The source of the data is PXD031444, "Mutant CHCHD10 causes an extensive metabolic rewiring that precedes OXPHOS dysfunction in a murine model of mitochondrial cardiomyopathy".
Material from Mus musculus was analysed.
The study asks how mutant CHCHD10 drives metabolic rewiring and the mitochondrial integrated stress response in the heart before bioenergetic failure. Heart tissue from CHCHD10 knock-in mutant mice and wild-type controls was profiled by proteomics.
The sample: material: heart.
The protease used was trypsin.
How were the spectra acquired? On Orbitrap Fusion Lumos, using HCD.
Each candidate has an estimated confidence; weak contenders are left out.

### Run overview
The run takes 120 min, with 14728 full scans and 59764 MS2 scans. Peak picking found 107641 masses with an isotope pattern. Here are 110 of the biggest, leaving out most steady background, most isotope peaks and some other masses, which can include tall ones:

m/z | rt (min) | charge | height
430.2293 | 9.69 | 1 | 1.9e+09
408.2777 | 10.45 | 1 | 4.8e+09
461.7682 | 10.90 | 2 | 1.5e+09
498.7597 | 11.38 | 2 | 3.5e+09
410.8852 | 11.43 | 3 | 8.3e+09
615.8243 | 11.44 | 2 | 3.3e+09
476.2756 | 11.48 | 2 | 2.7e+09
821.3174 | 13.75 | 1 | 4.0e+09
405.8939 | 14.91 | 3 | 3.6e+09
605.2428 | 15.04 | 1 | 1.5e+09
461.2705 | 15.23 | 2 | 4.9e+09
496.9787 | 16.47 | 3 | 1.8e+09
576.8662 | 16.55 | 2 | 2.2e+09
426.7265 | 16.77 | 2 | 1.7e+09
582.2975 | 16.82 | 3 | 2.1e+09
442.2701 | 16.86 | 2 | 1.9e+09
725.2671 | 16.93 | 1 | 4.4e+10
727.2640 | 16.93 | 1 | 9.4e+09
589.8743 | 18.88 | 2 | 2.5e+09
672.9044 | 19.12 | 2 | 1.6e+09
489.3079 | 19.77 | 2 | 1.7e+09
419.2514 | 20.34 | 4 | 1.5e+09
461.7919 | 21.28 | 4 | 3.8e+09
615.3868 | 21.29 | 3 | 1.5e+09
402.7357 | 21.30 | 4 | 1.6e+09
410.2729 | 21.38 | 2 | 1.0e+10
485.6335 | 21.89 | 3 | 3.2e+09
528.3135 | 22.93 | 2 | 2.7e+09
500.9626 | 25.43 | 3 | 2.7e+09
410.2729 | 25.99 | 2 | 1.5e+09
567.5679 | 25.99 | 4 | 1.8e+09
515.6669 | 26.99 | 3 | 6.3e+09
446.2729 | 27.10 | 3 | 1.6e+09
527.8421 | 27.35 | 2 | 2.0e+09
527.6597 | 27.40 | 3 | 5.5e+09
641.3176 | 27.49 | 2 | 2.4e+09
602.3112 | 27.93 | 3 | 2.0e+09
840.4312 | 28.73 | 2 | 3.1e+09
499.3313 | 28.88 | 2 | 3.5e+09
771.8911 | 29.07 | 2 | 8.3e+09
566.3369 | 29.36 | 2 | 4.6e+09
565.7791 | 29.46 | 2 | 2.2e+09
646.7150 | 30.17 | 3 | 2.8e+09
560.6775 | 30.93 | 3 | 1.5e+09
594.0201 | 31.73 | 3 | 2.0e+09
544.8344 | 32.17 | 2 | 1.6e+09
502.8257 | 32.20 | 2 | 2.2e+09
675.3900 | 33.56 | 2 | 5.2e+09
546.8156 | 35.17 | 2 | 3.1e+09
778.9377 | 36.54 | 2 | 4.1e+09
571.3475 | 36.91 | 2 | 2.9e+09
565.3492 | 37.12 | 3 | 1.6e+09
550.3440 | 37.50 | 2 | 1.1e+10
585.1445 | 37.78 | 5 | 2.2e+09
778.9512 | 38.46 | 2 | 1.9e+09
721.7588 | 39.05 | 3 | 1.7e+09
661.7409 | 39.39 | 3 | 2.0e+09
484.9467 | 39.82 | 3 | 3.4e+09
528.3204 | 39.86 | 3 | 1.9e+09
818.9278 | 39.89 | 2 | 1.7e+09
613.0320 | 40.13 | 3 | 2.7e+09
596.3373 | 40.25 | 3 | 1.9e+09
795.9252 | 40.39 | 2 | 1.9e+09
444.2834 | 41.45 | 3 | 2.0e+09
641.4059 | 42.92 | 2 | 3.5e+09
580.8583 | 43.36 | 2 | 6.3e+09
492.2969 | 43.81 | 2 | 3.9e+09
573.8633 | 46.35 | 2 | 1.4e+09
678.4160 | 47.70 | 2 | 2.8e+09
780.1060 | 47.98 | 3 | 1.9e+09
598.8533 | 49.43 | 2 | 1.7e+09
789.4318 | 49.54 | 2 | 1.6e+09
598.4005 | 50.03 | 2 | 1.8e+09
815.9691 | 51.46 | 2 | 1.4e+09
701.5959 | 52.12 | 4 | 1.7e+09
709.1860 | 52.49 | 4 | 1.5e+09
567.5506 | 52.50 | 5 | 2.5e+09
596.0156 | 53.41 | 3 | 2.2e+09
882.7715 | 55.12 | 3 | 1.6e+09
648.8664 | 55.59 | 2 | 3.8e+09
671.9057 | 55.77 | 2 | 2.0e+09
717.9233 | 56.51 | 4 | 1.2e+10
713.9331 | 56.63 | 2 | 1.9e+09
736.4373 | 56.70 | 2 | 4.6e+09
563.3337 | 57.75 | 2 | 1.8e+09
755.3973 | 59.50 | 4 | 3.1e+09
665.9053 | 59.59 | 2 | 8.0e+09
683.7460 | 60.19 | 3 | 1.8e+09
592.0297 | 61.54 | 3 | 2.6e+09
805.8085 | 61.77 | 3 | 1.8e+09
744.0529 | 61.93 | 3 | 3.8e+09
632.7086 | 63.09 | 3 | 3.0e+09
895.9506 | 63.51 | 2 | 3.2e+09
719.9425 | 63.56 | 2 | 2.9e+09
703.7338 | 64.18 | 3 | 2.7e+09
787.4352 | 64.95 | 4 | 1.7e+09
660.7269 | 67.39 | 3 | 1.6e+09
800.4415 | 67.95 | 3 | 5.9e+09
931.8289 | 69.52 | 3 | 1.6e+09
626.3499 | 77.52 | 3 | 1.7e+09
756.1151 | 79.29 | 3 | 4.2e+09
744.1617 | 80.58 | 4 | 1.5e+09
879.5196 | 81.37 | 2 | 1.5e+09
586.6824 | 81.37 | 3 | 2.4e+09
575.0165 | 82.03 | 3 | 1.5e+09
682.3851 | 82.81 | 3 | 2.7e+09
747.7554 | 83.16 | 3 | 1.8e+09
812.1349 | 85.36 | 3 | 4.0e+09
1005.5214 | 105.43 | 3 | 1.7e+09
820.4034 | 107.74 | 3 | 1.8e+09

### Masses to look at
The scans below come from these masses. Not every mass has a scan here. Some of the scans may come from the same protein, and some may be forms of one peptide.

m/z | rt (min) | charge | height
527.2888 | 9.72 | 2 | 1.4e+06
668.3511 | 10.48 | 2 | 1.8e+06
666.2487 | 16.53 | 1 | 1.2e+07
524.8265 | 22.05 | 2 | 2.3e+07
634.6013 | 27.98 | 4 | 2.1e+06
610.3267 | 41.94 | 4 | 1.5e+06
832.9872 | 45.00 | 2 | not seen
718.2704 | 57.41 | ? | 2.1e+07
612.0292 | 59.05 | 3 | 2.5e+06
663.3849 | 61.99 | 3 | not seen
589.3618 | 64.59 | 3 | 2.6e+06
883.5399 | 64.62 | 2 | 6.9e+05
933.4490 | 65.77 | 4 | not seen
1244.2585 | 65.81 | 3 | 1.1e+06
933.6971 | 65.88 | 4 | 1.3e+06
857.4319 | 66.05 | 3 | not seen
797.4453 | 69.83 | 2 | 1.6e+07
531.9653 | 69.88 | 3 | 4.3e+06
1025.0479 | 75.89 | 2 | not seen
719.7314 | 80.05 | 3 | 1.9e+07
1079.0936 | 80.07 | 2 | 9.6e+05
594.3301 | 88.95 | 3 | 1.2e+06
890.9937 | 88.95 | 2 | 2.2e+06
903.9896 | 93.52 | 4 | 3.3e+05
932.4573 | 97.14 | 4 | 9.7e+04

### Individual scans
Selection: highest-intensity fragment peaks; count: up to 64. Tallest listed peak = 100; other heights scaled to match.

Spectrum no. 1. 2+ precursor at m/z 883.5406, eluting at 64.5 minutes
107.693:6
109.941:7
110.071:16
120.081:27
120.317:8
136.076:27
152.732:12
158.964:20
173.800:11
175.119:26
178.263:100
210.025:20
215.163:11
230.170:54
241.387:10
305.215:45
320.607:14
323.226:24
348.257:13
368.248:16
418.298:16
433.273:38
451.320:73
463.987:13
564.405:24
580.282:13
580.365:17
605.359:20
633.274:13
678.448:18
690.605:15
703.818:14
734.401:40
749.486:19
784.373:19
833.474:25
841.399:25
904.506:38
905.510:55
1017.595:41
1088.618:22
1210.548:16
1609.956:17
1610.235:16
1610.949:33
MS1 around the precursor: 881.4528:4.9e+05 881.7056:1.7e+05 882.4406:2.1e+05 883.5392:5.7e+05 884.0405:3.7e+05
Possible sequences:
1) [TMTpro]-QTAEVALANLK[TMTpro]: 0.99
From: Protein bicaudal D homolog 2 (Bicd2, Q921C5) (or a close relative)
Peak labels:
mz,ion
305.215,cleaved tag
433.273,b1
451.320,y1
564.405,y2
605.359,b3
678.448,y3
734.401,b4
749.486,y4
833.474,b5
904.506,b6
1017.595,b7
1088.618,b8

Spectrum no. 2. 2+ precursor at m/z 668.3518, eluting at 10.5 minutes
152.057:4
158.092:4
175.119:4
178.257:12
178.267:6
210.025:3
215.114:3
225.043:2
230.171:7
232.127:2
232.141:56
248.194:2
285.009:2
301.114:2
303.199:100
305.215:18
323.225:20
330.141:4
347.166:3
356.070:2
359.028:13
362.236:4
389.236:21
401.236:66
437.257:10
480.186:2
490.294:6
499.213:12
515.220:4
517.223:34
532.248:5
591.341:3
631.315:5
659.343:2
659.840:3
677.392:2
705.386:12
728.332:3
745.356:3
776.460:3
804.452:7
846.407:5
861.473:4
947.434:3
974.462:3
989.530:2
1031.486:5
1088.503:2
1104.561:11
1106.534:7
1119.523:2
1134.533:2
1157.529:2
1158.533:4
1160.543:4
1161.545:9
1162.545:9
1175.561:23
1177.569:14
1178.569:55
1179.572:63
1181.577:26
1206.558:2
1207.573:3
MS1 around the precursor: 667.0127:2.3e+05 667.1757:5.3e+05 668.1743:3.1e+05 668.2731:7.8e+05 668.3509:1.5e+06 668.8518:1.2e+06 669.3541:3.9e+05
Possible sequences:
1) [TMTpro]-GQTNVGQDGR: 0.99
From: Vacuolar protein sorting-associated protein 53 homolog (Vps53, Q8CCB4)
Peak labels:
mz,ion
158.092,y1-NH3
175.119,y1
215.114,y2-NH3
232.141,y2
301.114,internal-GQD
305.215,cleaved tag
330.141,y3-NH3
347.166,y3
362.236,b1
490.294,b2
515.220,y5-NH3
532.248,y5
591.341,b3
631.315,y6
659.343,parent-H2O++
659.840,parent-NH3++
677.392,a4
705.386,b4
728.332,y7-NH3
745.356,y7
776.460,a5
804.452,b5
846.407,y8
861.473,b6
974.462,y9
989.530,b7
1104.561,b8

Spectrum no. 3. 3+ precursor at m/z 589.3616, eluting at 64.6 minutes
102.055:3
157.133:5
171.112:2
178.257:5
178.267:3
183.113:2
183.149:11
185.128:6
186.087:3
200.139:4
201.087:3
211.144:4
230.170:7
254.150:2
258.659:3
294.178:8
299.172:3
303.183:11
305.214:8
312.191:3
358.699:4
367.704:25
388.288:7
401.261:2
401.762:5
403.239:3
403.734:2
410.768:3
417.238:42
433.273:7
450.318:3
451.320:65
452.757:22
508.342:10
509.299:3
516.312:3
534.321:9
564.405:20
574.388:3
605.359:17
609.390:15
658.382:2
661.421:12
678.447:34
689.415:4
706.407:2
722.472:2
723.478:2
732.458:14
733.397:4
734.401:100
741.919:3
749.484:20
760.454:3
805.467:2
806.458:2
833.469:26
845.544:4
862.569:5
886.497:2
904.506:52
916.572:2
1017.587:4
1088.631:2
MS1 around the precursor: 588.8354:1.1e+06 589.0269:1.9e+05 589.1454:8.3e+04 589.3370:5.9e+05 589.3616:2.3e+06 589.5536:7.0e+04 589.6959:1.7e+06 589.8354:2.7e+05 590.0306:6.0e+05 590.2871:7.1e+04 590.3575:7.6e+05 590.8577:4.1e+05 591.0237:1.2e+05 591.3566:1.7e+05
The same neutral mass as scan 1, in a different charge state and at about the same time. Shared peaks include that scan's b5, b6, b7, b8, y1, y2, y3 and y4.
Possible sequences:
1) [TMTpro]-QTAEVALANLK[TMTpro]: 0.99
From: Protein bicaudal D homolog 2 (Bicd2, Q921C5) (or a close relative)
Peak labels:
mz,ion
102.055,imm(E)
157.133,internal-AL-CO
171.112,internal-VA
185.128,internal-AL
186.087,internal-AN
201.087,internal-AE
299.172,internal-LAN
305.214,cleaved tag
433.273,b1
451.320,y1
516.312,b2-H2O
534.321,b2
564.405,y2
605.359,b3
661.421,y3-NH3
678.447,y3
706.407,a4
732.458,y4-NH3
734.401,b4
749.484,y4
833.469,b5
845.544,y5-NH3
862.569,y5
886.497,b6-H2O
904.506,b6
916.572,y6-NH3
1017.587,b7
1088.631,b8

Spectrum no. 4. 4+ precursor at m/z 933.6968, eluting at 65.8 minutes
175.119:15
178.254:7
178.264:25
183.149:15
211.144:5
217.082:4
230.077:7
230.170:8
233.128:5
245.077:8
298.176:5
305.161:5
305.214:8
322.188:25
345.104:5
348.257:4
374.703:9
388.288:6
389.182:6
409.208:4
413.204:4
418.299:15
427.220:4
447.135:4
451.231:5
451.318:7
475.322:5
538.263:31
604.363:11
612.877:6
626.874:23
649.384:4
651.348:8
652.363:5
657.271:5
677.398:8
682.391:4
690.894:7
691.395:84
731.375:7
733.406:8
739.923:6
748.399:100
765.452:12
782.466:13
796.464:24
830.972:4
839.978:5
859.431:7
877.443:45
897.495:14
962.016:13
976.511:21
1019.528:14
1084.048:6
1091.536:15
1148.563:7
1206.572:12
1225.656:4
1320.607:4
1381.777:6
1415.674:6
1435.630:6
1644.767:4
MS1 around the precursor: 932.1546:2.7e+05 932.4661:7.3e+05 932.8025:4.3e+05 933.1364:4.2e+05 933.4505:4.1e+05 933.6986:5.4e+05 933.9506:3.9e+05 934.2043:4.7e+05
Possible sequences:
1) [TMTpro]-LGEESK[TMTpro]EPLSDEDEEDNDDVEPISEFR as its M+1 isotope: 0.99
From: Methylosome subunit pICln (Clns1a, Q923F1)
Peak labels:
mz,ion
175.119,y1
183.149,internal-PL-CO
211.144,internal-PL
217.082,internal-ES
230.077,internal-DN
245.077,internal-DE
298.176,internal-PLS
305.161,y2-NH3
305.214,cleaved tag
322.188,y2
345.104,internal-DND
374.703,y6++
413.204,internal-PLSD
418.299,b1
427.220,internal-EPLS
447.135,internal-SDED
451.231,y3
475.322,b2
538.263,y4
604.363,b3
626.874,b6++
649.384,internal-ESK[TMTpro]
651.348,y5
657.271,internal-PLSDED
682.391,b7-H2O++
691.395,b7++
731.375,y6-NH3
733.406,b4
739.923,b8++
748.399,y6
796.464,b9++
830.972,b10-H2O++
839.978,b10++
859.431,y7-H2O
877.443,y7
897.495,b11++
962.016,b12++
976.511,y8
1019.528,b13++
1084.048,b14++
1091.536,y9
1148.563,b15++
1206.572,y10
1320.607,y11
1381.777,b7
1435.630,y12

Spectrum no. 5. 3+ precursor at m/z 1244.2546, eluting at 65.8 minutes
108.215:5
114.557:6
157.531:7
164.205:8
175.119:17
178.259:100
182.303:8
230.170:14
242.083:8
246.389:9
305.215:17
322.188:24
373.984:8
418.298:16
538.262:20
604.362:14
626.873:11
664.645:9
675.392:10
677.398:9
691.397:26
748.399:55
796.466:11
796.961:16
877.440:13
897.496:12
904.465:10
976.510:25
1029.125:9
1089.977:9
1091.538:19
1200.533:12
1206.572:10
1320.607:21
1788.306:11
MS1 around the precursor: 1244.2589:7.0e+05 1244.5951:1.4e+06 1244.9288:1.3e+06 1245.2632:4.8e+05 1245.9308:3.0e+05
Possible sequences:
1) [TMTpro]-LGEESK[TMTpro]EPLSDEDEEDNDDVEPISEFR: 0.99
From: Methylosome subunit pICln (Clns1a, Q923F1)
Peak labels:
mz,ion
175.119,y1
305.215,cleaved tag
322.188,y2
418.298,b1
538.262,y4
604.362,b3
626.873,b6++
691.397,b7++
748.399,y6
796.466,b9++
796.961,b9++ isotope
877.440,y7
897.496,b11++
976.510,y8
1091.538,y9
1206.572,y10
1320.607,y11

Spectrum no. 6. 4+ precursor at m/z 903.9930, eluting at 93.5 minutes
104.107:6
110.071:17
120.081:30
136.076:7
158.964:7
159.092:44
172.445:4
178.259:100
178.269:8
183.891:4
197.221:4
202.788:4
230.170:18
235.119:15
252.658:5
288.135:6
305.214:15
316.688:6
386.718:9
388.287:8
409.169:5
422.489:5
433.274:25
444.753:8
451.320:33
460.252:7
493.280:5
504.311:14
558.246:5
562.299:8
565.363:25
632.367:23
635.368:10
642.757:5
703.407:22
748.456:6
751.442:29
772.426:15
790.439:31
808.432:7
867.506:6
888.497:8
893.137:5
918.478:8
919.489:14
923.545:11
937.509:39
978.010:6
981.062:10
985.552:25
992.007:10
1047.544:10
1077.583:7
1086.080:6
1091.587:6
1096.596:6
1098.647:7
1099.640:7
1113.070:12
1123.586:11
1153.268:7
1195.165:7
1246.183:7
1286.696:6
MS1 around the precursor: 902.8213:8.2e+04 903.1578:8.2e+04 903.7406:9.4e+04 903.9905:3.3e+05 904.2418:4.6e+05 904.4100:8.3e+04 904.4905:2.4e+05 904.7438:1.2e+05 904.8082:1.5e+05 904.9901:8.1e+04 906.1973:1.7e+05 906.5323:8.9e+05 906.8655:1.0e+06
Possible sequences:
1) [TMTpro]-QAQASFWTAEEVDLSK[TMTpro]DLPHWNK[TMTpro]: 0.99
From: Ribonucleoside-diphosphate reductase subunit M2 B (Rrm2b, Q6PEE3)
Peak labels:
mz,ion
110.071,imm(H)
120.081,imm(F)
159.092,imm(W)
235.119,internal-PH
288.135,internal-WT
305.214,cleaved tag
433.274,b1
444.753,y4++
451.320,y1
493.280,y5++
504.311,b2
565.363,y2
632.367,b3
635.368,internal-SK[TMTpro]D
703.407,b4
748.456,internal-DLSK[TMTpro]
751.442,y3
772.426,b5-H2O
790.439,b5
888.497,y4
919.489,b6-H2O
923.545,y10++
937.509,b6
981.062,y11++
985.552,y5
1098.647,y6
1123.586,b7
1195.165,y15++

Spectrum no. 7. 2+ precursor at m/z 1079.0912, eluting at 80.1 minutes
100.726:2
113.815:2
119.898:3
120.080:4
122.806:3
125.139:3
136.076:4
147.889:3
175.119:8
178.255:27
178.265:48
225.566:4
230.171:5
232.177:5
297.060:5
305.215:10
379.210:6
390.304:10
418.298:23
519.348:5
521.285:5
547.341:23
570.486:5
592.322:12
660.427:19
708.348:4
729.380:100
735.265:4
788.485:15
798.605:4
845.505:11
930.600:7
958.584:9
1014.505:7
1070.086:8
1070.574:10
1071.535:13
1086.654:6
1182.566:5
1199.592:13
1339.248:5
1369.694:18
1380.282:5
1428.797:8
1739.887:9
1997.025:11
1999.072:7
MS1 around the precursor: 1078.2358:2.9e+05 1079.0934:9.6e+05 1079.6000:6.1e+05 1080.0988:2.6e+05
Possible sequences:
1) [TMTpro]-LELQGIQGAVDHAAAFGR: 0.99
From: Glyoxalase domain-containing protein 4 (Glod4, Q9CPV4)
Peak labels:
mz,ion
120.080,imm(F)
175.119,y1
305.215,cleaved tag
379.210,y3
390.304,a1
418.298,b1
519.348,a2
521.285,y5
547.341,b2
592.322,y6
660.427,b3
729.380,y7
788.485,b4
845.505,b5
930.600,a6
958.584,b6
1014.505,y10
1070.086,parent-H2O++
1070.574,parent-NH3++
1071.535,y11
1086.654,b7
1182.566,y12-NH3
1199.592,y12
1369.694,y14
1428.797,b11
1739.887,y17

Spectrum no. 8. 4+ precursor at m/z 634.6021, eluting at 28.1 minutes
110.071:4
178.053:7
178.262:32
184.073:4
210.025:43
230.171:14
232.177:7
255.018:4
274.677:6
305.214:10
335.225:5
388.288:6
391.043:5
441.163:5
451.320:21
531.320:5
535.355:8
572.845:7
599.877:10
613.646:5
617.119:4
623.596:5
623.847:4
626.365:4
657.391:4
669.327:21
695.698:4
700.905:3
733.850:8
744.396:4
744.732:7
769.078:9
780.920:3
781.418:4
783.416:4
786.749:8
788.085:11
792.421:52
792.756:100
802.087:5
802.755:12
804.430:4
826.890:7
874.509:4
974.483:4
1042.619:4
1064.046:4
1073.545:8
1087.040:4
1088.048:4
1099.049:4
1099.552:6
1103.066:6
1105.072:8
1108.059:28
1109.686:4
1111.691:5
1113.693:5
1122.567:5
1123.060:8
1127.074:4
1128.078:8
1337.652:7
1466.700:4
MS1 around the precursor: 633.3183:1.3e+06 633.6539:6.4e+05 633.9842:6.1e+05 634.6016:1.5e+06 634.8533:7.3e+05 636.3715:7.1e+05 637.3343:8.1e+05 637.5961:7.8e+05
Possible sequences:
1) [TMTpro]-SRPTQTC[Carbamidomethyl]SDEWK[TMTpro]K[TMTpro]: 0.99
From: Serine/threonine-protein kinase TNNI3K (Tnni3k, Q5GIG6)
Peak labels:
mz,ion
274.677,b2++
305.214,cleaved tag
451.320,y1
531.320,b2-NH3
535.355,y3++
599.877,y4++
657.391,y5++
669.327,b9++
695.698,b12+++
700.905,y6++
733.850,b10++
780.920,y7++
781.418,y7++ isotope
826.890,b11++
874.509,b5
1337.652,b9
1466.700,b10

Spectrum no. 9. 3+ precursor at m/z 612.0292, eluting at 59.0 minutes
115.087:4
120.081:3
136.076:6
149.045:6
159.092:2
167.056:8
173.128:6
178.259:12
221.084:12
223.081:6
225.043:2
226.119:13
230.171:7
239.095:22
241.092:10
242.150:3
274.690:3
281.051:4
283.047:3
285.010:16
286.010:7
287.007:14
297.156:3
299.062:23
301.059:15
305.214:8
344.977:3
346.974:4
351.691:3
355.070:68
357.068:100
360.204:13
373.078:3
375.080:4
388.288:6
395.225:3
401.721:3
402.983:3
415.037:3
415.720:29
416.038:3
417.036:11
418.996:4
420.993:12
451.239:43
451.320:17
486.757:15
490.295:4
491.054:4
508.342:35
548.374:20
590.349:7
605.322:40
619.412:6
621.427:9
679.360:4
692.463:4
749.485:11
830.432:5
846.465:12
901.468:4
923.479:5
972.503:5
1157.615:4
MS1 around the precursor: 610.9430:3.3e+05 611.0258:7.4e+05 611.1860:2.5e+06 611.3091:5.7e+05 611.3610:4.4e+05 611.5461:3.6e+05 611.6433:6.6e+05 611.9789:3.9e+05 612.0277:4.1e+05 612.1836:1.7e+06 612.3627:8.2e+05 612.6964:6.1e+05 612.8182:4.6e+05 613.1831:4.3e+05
Possible sequences:
1) [TMTpro]-GQDPQAALGALGK[TMTpro]: 0.99
From: Valine--tRNA ligase (Vars1, Q9Z1Q9)
Peak labels:
mz,ion
305.214,cleaved tag
451.320,y1
490.295,b2
508.342,y2
605.322,b3
621.427,y3
692.463,y4
749.485,y5
830.432,b5
901.468,b6
972.503,b7

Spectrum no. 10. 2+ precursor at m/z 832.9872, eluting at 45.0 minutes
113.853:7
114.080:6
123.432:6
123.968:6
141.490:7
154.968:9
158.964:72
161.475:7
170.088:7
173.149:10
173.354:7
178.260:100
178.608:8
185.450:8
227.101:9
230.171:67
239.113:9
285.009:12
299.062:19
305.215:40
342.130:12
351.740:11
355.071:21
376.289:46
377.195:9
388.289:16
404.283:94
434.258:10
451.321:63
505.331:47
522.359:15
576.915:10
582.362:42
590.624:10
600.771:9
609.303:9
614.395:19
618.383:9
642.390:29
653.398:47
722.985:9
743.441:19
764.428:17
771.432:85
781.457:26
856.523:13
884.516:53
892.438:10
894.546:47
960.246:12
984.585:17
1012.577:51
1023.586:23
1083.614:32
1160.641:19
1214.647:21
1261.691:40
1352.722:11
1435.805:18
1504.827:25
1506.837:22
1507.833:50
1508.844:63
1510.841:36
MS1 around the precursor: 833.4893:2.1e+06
Possible sequences:
1) [TMTpro]-VTHELQAMK[TMTpro]: 0.99
From: 26S proteasome regulatory subunit 6A (Psmc3, O88685)
Peak labels:
mz,ion
239.113,internal-TH
305.215,cleaved tag
376.289,a1
404.283,b1
451.321,y1
505.331,b2
582.362,y2
614.395,a3
642.390,b3
653.398,y3
743.441,a4
764.428,y4-NH3
771.432,b4
781.457,y4
856.523,a5
884.516,b5
894.546,y5
984.585,a6
1012.577,b6
1023.586,y6
1083.614,b7
1160.641,y7
1214.647,b8
1261.691,y8

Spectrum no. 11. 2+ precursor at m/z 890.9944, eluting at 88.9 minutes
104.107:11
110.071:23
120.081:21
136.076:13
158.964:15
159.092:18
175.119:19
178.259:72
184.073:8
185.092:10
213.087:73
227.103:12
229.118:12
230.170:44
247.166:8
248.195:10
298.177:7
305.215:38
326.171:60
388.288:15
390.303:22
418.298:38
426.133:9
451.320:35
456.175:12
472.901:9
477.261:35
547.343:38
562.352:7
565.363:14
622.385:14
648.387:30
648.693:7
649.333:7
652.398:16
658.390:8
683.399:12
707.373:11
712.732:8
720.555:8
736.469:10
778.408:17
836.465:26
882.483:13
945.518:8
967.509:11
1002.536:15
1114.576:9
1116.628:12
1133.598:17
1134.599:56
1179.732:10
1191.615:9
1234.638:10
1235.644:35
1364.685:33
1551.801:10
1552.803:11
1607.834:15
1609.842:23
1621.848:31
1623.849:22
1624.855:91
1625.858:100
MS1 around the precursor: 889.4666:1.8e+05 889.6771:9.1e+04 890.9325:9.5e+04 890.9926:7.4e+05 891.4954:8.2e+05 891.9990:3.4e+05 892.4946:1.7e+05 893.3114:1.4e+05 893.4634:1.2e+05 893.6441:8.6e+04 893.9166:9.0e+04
Possible sequences:
1) [TMTpro]-LETPAEGLFSSLGR: 0.90
From: Insulin-like growth factor-binding protein complex acid labile subunit (Igfals, P70389)
Peak labels:
mz,ion
120.081,imm(F)
175.119,y1
305.215,cleaved tag
390.303,a1
418.298,b1
547.343,b2
648.387,b3
649.333,y6-NH3
836.465,y8
882.483,parent-NH3++
945.518,b6
1002.536,b7
1133.598,y11
1234.638,y12

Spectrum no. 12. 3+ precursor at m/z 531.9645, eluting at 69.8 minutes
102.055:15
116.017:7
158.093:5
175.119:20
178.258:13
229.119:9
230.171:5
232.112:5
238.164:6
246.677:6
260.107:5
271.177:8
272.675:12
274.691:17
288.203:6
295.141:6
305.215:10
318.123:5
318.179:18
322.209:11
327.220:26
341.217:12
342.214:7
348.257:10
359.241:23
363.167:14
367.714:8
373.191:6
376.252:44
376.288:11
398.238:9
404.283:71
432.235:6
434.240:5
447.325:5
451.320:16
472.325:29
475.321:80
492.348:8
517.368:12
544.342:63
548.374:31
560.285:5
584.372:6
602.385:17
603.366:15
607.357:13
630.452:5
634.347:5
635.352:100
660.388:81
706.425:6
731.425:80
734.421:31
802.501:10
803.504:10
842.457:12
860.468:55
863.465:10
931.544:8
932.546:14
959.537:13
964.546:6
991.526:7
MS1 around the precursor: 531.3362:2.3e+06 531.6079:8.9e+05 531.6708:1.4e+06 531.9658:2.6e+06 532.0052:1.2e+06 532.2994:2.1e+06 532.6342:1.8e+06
Possible sequences:
1) [TMTpro]-AVC[Carbamidomethyl]VEAGMIALR: 0.99
From: 26S proteasome regulatory subunit 6A (Psmc3, O88685)
Peak labels:
mz,ion
102.055,imm(E)
158.093,y1-NH3
175.119,y1
229.119,internal-VE
232.112,internal-VC[Carbamidomethyl]-CO
260.107,internal-VC[Carbamidomethyl]
271.177,y2-NH3
288.203,y2
305.215,cleaved tag
342.214,y3-NH3
348.257,a1
359.241,y3
373.191,internal-AGMI
376.252,b1
447.325,a2
472.325,y4
475.321,b2
560.285,y10++
603.366,y5
607.357,a3
635.352,b3
660.388,y6
706.425,a4
731.425,y7
734.421,b4
842.457,y8-H2O
860.468,y8
863.465,b5
959.537,y9
991.526,b7

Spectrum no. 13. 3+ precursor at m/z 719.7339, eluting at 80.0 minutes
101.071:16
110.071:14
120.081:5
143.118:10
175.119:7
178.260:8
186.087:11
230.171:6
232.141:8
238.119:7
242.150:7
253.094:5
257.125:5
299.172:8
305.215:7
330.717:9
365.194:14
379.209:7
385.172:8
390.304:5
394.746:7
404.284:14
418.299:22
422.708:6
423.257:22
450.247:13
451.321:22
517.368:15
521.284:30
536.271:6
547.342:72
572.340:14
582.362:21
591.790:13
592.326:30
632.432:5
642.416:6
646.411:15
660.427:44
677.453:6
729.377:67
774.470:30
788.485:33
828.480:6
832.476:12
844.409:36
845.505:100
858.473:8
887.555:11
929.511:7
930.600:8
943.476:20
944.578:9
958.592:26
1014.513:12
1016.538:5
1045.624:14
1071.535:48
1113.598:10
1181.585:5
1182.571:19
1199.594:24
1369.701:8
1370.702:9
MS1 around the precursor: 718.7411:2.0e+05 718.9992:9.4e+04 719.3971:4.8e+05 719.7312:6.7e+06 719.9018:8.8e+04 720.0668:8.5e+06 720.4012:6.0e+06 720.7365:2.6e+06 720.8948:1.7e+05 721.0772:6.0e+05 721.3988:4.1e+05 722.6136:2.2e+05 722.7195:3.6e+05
The same neutral mass as scan 7, in a different charge state and at about the same time. The peaks in common include scan 7's y3, y5, y6, y7, y10, y11, y12 and y14.
Possible sequences:
1) [TMTpro]-LELQGIQGAVDHAAAFGR: 0.99
From: Glyoxalase domain-containing protein 4 (Glod4, Q9CPV4)
Peak labels:
mz,ion
101.071,imm(Q)
110.071,imm(H)
120.081,imm(F)
175.119,y1
186.087,internal-QG
232.141,y2
242.150,internal-LQ
253.094,internal-DH
257.125,internal-QGA
299.172,internal-LQG
305.215,cleaved tag
365.194,y7++
379.209,y3
390.304,a1
418.299,b1
422.708,y8++
450.247,y4
521.284,y5
536.271,y11++
547.342,b2
591.790,y12-NH3++
592.326,y6
632.432,a3
642.416,b3-H2O
660.427,b3
729.377,y7
788.485,b4
828.480,b5-NH3
844.409,y8
845.505,b5
930.600,a6
943.476,y9
958.592,b6
1014.513,y10
1071.535,y11
1181.585,y12-H2O
1182.571,y12-NH3
1199.594,y12
1369.701,y14
1370.702,y14 isotope

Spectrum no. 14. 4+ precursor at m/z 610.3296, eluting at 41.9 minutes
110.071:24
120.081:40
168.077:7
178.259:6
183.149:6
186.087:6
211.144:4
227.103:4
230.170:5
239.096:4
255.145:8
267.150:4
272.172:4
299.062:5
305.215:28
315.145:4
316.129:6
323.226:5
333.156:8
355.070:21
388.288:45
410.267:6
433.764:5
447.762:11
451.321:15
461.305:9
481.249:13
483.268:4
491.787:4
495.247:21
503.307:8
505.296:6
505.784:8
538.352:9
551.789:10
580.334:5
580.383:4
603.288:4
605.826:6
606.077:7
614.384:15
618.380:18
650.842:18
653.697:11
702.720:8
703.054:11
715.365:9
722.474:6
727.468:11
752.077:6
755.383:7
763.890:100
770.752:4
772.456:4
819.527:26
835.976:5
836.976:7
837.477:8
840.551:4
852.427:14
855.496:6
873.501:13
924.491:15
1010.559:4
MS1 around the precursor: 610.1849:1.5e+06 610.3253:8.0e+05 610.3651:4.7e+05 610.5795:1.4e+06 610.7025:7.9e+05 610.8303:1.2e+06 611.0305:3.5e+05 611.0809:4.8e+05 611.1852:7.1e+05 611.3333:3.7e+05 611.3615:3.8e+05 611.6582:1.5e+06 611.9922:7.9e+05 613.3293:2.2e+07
Possible sequences:
1) QGFFK[TMTpro]PEYGRPSVSAPNPR: 0.99
From: Valine--tRNA ligase (Vars1, Q9Z1Q9)
Peak labels:
mz,ion
120.081,imm(F)
168.077,b2-H2O
186.087,b2
255.145,y2-NH3
272.172,y2
305.215,cleaved tag
315.145,b3-H2O
316.129,b3-NH3
333.156,b3
447.762,b5-H2O++
483.268,y4
505.296,b6++
603.288,internal-PEYGR
605.826,parent-H2O++++
606.077,parent-NH3++++
650.842,y12++
653.697,y15+++
702.720,y16+++
703.054,y16+++ isotope
715.365,y13++
763.890,y14++
770.752,y18+++
924.491,y9

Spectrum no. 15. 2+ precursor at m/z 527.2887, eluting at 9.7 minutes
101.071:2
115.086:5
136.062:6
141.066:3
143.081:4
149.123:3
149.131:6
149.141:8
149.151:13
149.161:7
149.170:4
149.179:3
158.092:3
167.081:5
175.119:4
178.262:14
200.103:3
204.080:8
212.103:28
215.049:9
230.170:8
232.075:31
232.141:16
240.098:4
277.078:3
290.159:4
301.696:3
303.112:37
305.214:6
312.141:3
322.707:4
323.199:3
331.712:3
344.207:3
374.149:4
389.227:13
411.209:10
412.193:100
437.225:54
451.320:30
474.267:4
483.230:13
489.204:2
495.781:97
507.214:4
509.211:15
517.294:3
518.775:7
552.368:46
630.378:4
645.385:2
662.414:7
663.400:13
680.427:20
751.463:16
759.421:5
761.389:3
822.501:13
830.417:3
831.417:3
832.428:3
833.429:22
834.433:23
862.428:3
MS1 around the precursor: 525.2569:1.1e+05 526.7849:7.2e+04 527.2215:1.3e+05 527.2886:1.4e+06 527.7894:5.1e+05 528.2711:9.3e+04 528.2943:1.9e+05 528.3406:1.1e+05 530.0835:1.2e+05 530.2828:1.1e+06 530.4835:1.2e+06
Possible sequences:
1) AC[Carbamidomethyl]AAQTK[TMTpro]: 0.98
From: 26S proteasome regulatory subunit 6A (Psmc3, O88685)
Peak labels:
mz,ion
101.071,imm(Q)
204.080,a2
232.075,b2
303.112,b3
305.214,cleaved tag
374.149,b4
451.320,y1
518.775,parent-NH3++
552.368,y2
662.414,y3-H2O
663.400,y3-NH3
680.427,y3
751.463,y4
822.501,y5

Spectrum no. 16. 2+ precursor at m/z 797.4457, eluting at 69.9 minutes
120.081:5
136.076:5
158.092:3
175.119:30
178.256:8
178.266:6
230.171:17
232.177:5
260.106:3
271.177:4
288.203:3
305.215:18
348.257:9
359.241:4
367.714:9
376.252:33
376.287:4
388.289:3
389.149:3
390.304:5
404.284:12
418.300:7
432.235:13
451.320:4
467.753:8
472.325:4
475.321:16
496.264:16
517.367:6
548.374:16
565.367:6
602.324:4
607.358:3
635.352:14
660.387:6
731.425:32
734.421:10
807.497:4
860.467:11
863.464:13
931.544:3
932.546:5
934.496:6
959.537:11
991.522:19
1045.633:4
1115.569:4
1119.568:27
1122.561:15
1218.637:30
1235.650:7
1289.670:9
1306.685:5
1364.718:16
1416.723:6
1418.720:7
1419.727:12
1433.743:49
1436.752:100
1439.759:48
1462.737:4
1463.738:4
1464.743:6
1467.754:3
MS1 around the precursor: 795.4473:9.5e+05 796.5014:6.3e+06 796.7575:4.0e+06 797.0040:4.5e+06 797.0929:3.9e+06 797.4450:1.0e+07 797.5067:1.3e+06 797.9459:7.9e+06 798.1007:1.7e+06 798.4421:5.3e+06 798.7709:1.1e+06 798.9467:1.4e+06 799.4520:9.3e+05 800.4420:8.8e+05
The same neutral mass as scan 12, at another charge and at about the same time. The peaks in common include scan 12's y1, y2, y3, y4, y6, y7, y8 and y9.
Possible sequences:
1) [TMTpro]-AVC[Carbamidomethyl]VEAGMIALR: 0.99
From: 26S proteasome regulatory subunit 6A (Psmc3, O88685)
Peak labels:
mz,ion
158.092,y1-NH3
175.119,y1
260.106,internal-VC[Carbamidomethyl]
271.177,y2-NH3
288.203,y2
305.215,cleaved tag
348.257,a1
359.241,y3
376.252,b1
389.149,internal-C[Carbamidomethyl]VE
472.325,y4
475.321,b2
607.358,a3
635.352,b3
660.387,y6
731.425,y7
734.421,b4
860.467,y8
863.464,b5
934.496,b6
959.537,y9
991.522,b7
1119.568,y10
1122.561,b8
1218.637,y11
1235.650,b9
1306.685,b10

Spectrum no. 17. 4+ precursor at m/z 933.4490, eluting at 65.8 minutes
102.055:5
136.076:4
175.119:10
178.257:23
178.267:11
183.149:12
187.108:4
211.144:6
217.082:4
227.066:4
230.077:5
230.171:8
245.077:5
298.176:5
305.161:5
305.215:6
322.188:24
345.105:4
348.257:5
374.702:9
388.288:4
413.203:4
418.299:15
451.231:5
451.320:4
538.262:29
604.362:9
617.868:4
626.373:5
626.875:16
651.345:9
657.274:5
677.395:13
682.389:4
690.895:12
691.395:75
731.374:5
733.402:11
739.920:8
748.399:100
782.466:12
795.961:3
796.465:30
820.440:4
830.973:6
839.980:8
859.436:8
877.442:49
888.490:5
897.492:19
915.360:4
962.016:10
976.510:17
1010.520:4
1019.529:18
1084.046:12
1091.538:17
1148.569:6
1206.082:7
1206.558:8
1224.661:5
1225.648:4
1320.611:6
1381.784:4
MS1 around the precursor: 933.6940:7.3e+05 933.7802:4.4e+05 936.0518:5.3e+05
The same neutral mass as scan 5, in a different charge state and at about the same time. The peaks in common include that scan's y2, y4, y6, y7, y8, y9, y10 and y11.
Possible sequences:
1) [TMTpro]-LGEESK[TMTpro]EPLSDEDEEDNDDVEPISEFR: 0.99
From: Methylosome subunit pICln (Clns1a, Q923F1)
Peak labels:
mz,ion
102.055,imm(E)
175.119,y1
183.149,internal-PL-CO
211.144,internal-PL
217.082,internal-ES
227.066,internal-DE-H2O
230.077,internal-DN
245.077,internal-DE
298.176,internal-PLS
305.161,y2-NH3
305.215,cleaved tag
322.188,y2
345.105,internal-DND
374.702,y6++
413.203,internal-PLSD
418.299,b1
451.231,y3
538.262,y4
604.362,b3
617.868,b6-H2O++
626.875,b6++
651.345,y5
657.274,internal-PLSDED
682.389,b7-H2O++
691.395,b7++
731.374,y6-NH3
733.402,b4
739.920,b8++
748.399,y6
796.465,b9++
820.440,b5
830.973,b10-H2O++
839.980,b10++
859.436,y7-H2O
877.442,y7
888.490,b11-H2O++
897.492,b11++
962.016,b12++
976.510,y8
1010.520,b13-H2O++
1019.529,b13++
1084.046,b14++
1091.538,y9
1148.569,b15++
1206.082,b16++
1206.558,y10
1320.611,y11
1381.784,b7

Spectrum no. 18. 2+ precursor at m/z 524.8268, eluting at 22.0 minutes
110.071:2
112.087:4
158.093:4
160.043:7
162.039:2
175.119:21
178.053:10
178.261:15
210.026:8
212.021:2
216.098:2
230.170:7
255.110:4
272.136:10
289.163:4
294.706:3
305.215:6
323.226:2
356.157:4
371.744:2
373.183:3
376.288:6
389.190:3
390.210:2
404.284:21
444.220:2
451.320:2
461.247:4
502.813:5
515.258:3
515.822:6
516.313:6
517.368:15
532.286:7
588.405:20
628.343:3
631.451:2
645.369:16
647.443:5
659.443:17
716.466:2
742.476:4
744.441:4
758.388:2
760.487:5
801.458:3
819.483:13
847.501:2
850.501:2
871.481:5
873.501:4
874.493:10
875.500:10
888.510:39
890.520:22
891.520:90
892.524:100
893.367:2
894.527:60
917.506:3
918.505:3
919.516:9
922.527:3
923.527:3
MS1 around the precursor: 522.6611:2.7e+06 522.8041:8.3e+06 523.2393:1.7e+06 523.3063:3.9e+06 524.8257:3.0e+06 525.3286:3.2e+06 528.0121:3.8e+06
Possible sequences:
1) [TMTpro]-VIAATNR: 0.98
From: 26S proteasome regulatory subunit 6A (Psmc3, O88685) (or a close relative)
Peak labels:
mz,ion
112.087,imm(R-NH3)
158.093,y1-NH3
175.119,y1
272.136,y2-NH3
289.163,y2
305.215,cleaved tag
373.183,y3-NH3
376.288,a1
390.210,y3
404.284,b1
444.220,y4-NH3
461.247,y4
515.258,y5-NH3
515.822,parent-H2O++
516.313,parent-NH3++
517.368,b2
532.286,y5
588.405,b3
628.343,y6-NH3
631.451,a4
645.369,y6
659.443,b4
742.476,b5-H2O
760.487,b5

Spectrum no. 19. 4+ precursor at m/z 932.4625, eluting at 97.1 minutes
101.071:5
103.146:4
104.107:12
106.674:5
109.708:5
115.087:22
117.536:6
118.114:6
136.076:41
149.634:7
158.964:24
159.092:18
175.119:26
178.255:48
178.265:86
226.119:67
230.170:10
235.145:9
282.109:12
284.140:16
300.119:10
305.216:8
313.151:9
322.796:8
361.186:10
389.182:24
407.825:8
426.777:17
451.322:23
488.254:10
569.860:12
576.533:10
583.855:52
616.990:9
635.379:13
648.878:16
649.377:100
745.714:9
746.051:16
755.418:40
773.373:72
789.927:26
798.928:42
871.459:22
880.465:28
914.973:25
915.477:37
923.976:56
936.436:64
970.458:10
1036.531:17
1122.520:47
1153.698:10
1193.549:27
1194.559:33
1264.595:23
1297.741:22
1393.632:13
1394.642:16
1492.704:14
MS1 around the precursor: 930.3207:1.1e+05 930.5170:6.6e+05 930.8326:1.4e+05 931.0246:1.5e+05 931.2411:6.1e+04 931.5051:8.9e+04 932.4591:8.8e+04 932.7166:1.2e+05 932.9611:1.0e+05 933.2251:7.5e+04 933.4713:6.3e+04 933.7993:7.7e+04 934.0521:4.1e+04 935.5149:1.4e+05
Possible sequences:
1) [TMTpro]-K[TMTpro]DVSGAMPDSYSPQYVEAAWYPWWER: 0.99
From: Valine--tRNA ligase (Vars1, Q9Z1Q9)
Peak labels:
mz,ion
101.071,imm(Q)
136.076,imm(Y)
159.092,imm(W)
175.119,y1
226.119,internal-PQ
282.109,internal-PDS-H2O
284.140,internal-PW
300.119,internal-PDS
305.216,cleaved tag
313.151,internal-SPQ
389.182,internal-PQY
426.777,b2++
488.254,internal-PQYV
583.855,b6++
649.377,b7++
755.418,b9++
773.373,y5
789.927,b10-H2O++
798.928,b10++
871.459,b11-H2O++
880.465,b11++
914.973,b12-H2O++
915.477,b12-NH3++
923.976,b12++
936.436,y6
1036.531,b14++
1122.520,y7
1193.549,y8
1194.559,y8 isotope
1264.595,y9
1297.741,b7
1393.632,y10
1394.642,y10 isotope
1492.704,y11

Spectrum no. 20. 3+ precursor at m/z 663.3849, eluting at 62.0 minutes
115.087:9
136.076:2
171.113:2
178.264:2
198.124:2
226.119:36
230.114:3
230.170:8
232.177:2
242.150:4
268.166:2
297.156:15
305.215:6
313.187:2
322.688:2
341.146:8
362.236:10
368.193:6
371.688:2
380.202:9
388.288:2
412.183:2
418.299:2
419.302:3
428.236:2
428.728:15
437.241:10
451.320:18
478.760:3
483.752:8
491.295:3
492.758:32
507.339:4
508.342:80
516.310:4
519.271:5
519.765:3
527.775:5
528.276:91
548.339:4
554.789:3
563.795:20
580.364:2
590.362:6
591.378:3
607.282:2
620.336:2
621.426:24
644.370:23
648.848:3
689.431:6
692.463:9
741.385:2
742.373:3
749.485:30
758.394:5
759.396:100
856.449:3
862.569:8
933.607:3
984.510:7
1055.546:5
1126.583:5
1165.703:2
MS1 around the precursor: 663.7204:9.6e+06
Compared with scan 9, this peptide measures about 154.07 Da heavier. The peaks in common include that scan's y1, y2, y3, y4 and y5. Shifted by that mass: that scan's b2 to 644.370 (b4 here), b3 to 759.396 (b5 here), b5 to 984.510 (b7 here), b6 to 1055.546 (b8 here), b7 to 1126.583 (b9 here).
Possible sequences:
1) [TMTpro]-GPGQDPQAALGALGK[TMTpro]: 0.99
From: Valine--tRNA ligase (Vars1, Q9Z1Q9)
Peak labels:
mz,ion
171.113,internal-LG
198.124,internal-PQ-CO
226.119,internal-PQ
242.150,internal-ALG
297.156,internal-PQA
305.215,cleaved tag
313.187,internal-AALG
341.146,internal-QDP
362.236,b1
368.193,internal-PQAA
412.183,internal-DPQA
451.320,y1
508.342,y2
516.310,b3
621.426,y3
644.370,b4
692.463,y4
741.385,b5-H2O
742.373,b5-NH3
749.485,y5
759.396,b5
856.449,b6
862.569,y6
933.607,y7
984.510,b7
1055.546,b8
1126.583,b9

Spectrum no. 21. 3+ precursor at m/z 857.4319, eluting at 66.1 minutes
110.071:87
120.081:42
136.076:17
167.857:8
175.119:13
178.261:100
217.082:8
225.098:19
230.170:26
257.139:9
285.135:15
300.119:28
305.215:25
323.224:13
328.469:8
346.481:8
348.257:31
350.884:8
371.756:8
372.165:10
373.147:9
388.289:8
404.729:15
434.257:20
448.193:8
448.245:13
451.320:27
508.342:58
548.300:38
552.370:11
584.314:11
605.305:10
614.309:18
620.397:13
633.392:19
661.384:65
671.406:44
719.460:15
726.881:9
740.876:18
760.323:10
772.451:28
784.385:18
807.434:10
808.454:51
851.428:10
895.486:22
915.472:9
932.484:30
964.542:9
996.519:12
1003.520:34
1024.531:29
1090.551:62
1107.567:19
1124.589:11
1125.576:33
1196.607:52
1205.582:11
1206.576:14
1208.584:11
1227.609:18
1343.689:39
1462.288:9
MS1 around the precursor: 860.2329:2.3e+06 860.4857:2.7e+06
Possible sequences:
1) [TMTpro]-ENIFSETAFHSAC[Carbamidomethyl]TYGK[TMTpro]: 0.99
From: Serine/threonine-protein kinase TNNI3K (Tnni3k, Q5GIG6)
Peak labels:
mz,ion
110.071,imm(H)
120.081,imm(F)
136.076,imm(Y)
217.082,internal-SE
225.098,internal-HS
257.139,internal-FH-CO
285.135,internal-FH
305.215,cleaved tag
372.165,internal-FHS
434.257,b1
451.320,y1
508.342,y2
548.300,b2
605.305,y8-H2O++
614.309,y8++
633.392,a3
661.384,b3
671.406,y3
740.876,b10++
772.451,y4
784.385,b11++
808.454,b4
851.428,parent-H2O+++
895.486,b5
932.484,y5
1003.520,y6
1024.531,b6
1090.551,y7
1107.567,b7-H2O
1125.576,b7
1196.607,b8
1227.609,y8
1343.689,b9

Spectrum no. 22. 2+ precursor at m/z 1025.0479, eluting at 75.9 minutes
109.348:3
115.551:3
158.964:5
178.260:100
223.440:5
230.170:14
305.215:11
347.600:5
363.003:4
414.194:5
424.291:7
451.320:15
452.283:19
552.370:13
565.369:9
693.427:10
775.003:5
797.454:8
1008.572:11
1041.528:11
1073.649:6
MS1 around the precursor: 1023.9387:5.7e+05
Possible sequences:
1) [TMTpro]-FLQSLDEDNMTK[TMTpro]: 0.99
From: Serine/threonine-protein kinase TNNI3K (Tnni3k, Q5GIG6)
Peak labels:
mz,ion
305.215,cleaved tag
424.291,a1
451.320,y1
452.283,b1
552.370,y2
565.369,b2
693.427,b3
797.454,y4
1008.572,b6
1041.528,y6

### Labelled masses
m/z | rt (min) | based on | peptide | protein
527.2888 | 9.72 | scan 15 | AC[Carbamidomethyl]AAQTK[TMTpro] | Psmc3
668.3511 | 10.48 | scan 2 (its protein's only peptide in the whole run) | [TMTpro]-GQTNVGQDGR | Vps53 (rests on one peptide)
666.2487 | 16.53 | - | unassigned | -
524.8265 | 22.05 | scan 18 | [TMTpro]-VIAATNR | Psmc3 (or a close relative)
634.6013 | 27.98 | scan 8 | [TMTpro]-SRPTQTC[Carbamidomethyl]SDEWK[TMTpro]K[TMTpro] | Tnni3k
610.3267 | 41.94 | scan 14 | QGFFK[TMTpro]PEYGRPSVSAPNPR | Vars1
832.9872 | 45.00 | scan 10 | [TMTpro]-VTHELQAMK[TMTpro] | Psmc3
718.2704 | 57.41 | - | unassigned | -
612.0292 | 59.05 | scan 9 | [TMTpro]-GQDPQAALGALGK[TMTpro] | Vars1
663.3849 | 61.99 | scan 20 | [TMTpro]-GPGQDPQAALGALGK[TMTpro] | Vars1
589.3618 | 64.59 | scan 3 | [TMTpro]-QTAEVALANLK[TMTpro] | Bicd2 (or a close relative)
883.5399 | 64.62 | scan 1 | [TMTpro]-QTAEVALANLK[TMTpro] | Bicd2 (or a close relative)
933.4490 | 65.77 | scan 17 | [TMTpro]-LGEESK[TMTpro]EPLSDEDEEDNDDVEPISEFR | Clns1a
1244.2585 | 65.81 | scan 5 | [TMTpro]-LGEESK[TMTpro]EPLSDEDEEDNDDVEPISEFR | Clns1a
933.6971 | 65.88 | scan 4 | [TMTpro]-LGEESK[TMTpro]EPLSDEDEEDNDDVEPISEFR as its M+1 isotope | Clns1a
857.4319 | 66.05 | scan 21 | [TMTpro]-ENIFSETAFHSAC[Carbamidomethyl]TYGK[TMTpro] | Tnni3k
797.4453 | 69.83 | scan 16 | [TMTpro]-AVC[Carbamidomethyl]VEAGMIALR | Psmc3
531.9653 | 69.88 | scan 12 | [TMTpro]-AVC[Carbamidomethyl]VEAGMIALR | Psmc3
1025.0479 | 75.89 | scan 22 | [TMTpro]-FLQSLDEDNMTK[TMTpro] | Tnni3k
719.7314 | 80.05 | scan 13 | [TMTpro]-LELQGIQGAVDHAAAFGR | Glod4
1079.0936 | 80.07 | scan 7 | [TMTpro]-LELQGIQGAVDHAAAFGR | Glod4
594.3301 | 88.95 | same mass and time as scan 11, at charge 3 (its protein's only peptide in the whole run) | [TMTpro]-LETPAEGLFSSLGR | Igfals (rests on one peptide)
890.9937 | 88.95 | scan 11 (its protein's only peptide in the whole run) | [TMTpro]-LETPAEGLFSSLGR | Igfals (rests on one peptide)
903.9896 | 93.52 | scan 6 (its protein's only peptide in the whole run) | [TMTpro]-QAQASFWTAEEVDLSK[TMTpro]DLPHWNK[TMTpro] | Rrm2b (rests on one peptide)
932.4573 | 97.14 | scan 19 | [TMTpro]-K[TMTpro]DVSGAMPDSYSPQYVEAAWYPWWER | Vars1

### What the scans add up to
- Scans 8, 21 and 22: 3 peptides of Serine/threonine-protein kinase TNNI3K (Tnni3k, Q5GIG6). These scans cover residues 6-18, 300-316 and 611-622 of its 834 residues.
- Scans 9, 14, 19 and 20: 4 peptides of Valine--tRNA ligase (Vars1, Q9Z1Q9). These scans cover residues 123-137 and 289-333 of its 1263 residues.
- Scans 10, 12, 15, 16 and 18: 4 peptides of 26S proteasome regulatory subunit 6A (Psmc3, O88685). These scans cover residues 65-73, 242-248, 331-337 and 401-412 of its 442 residues. 1 of the peptides could also come from a close relative.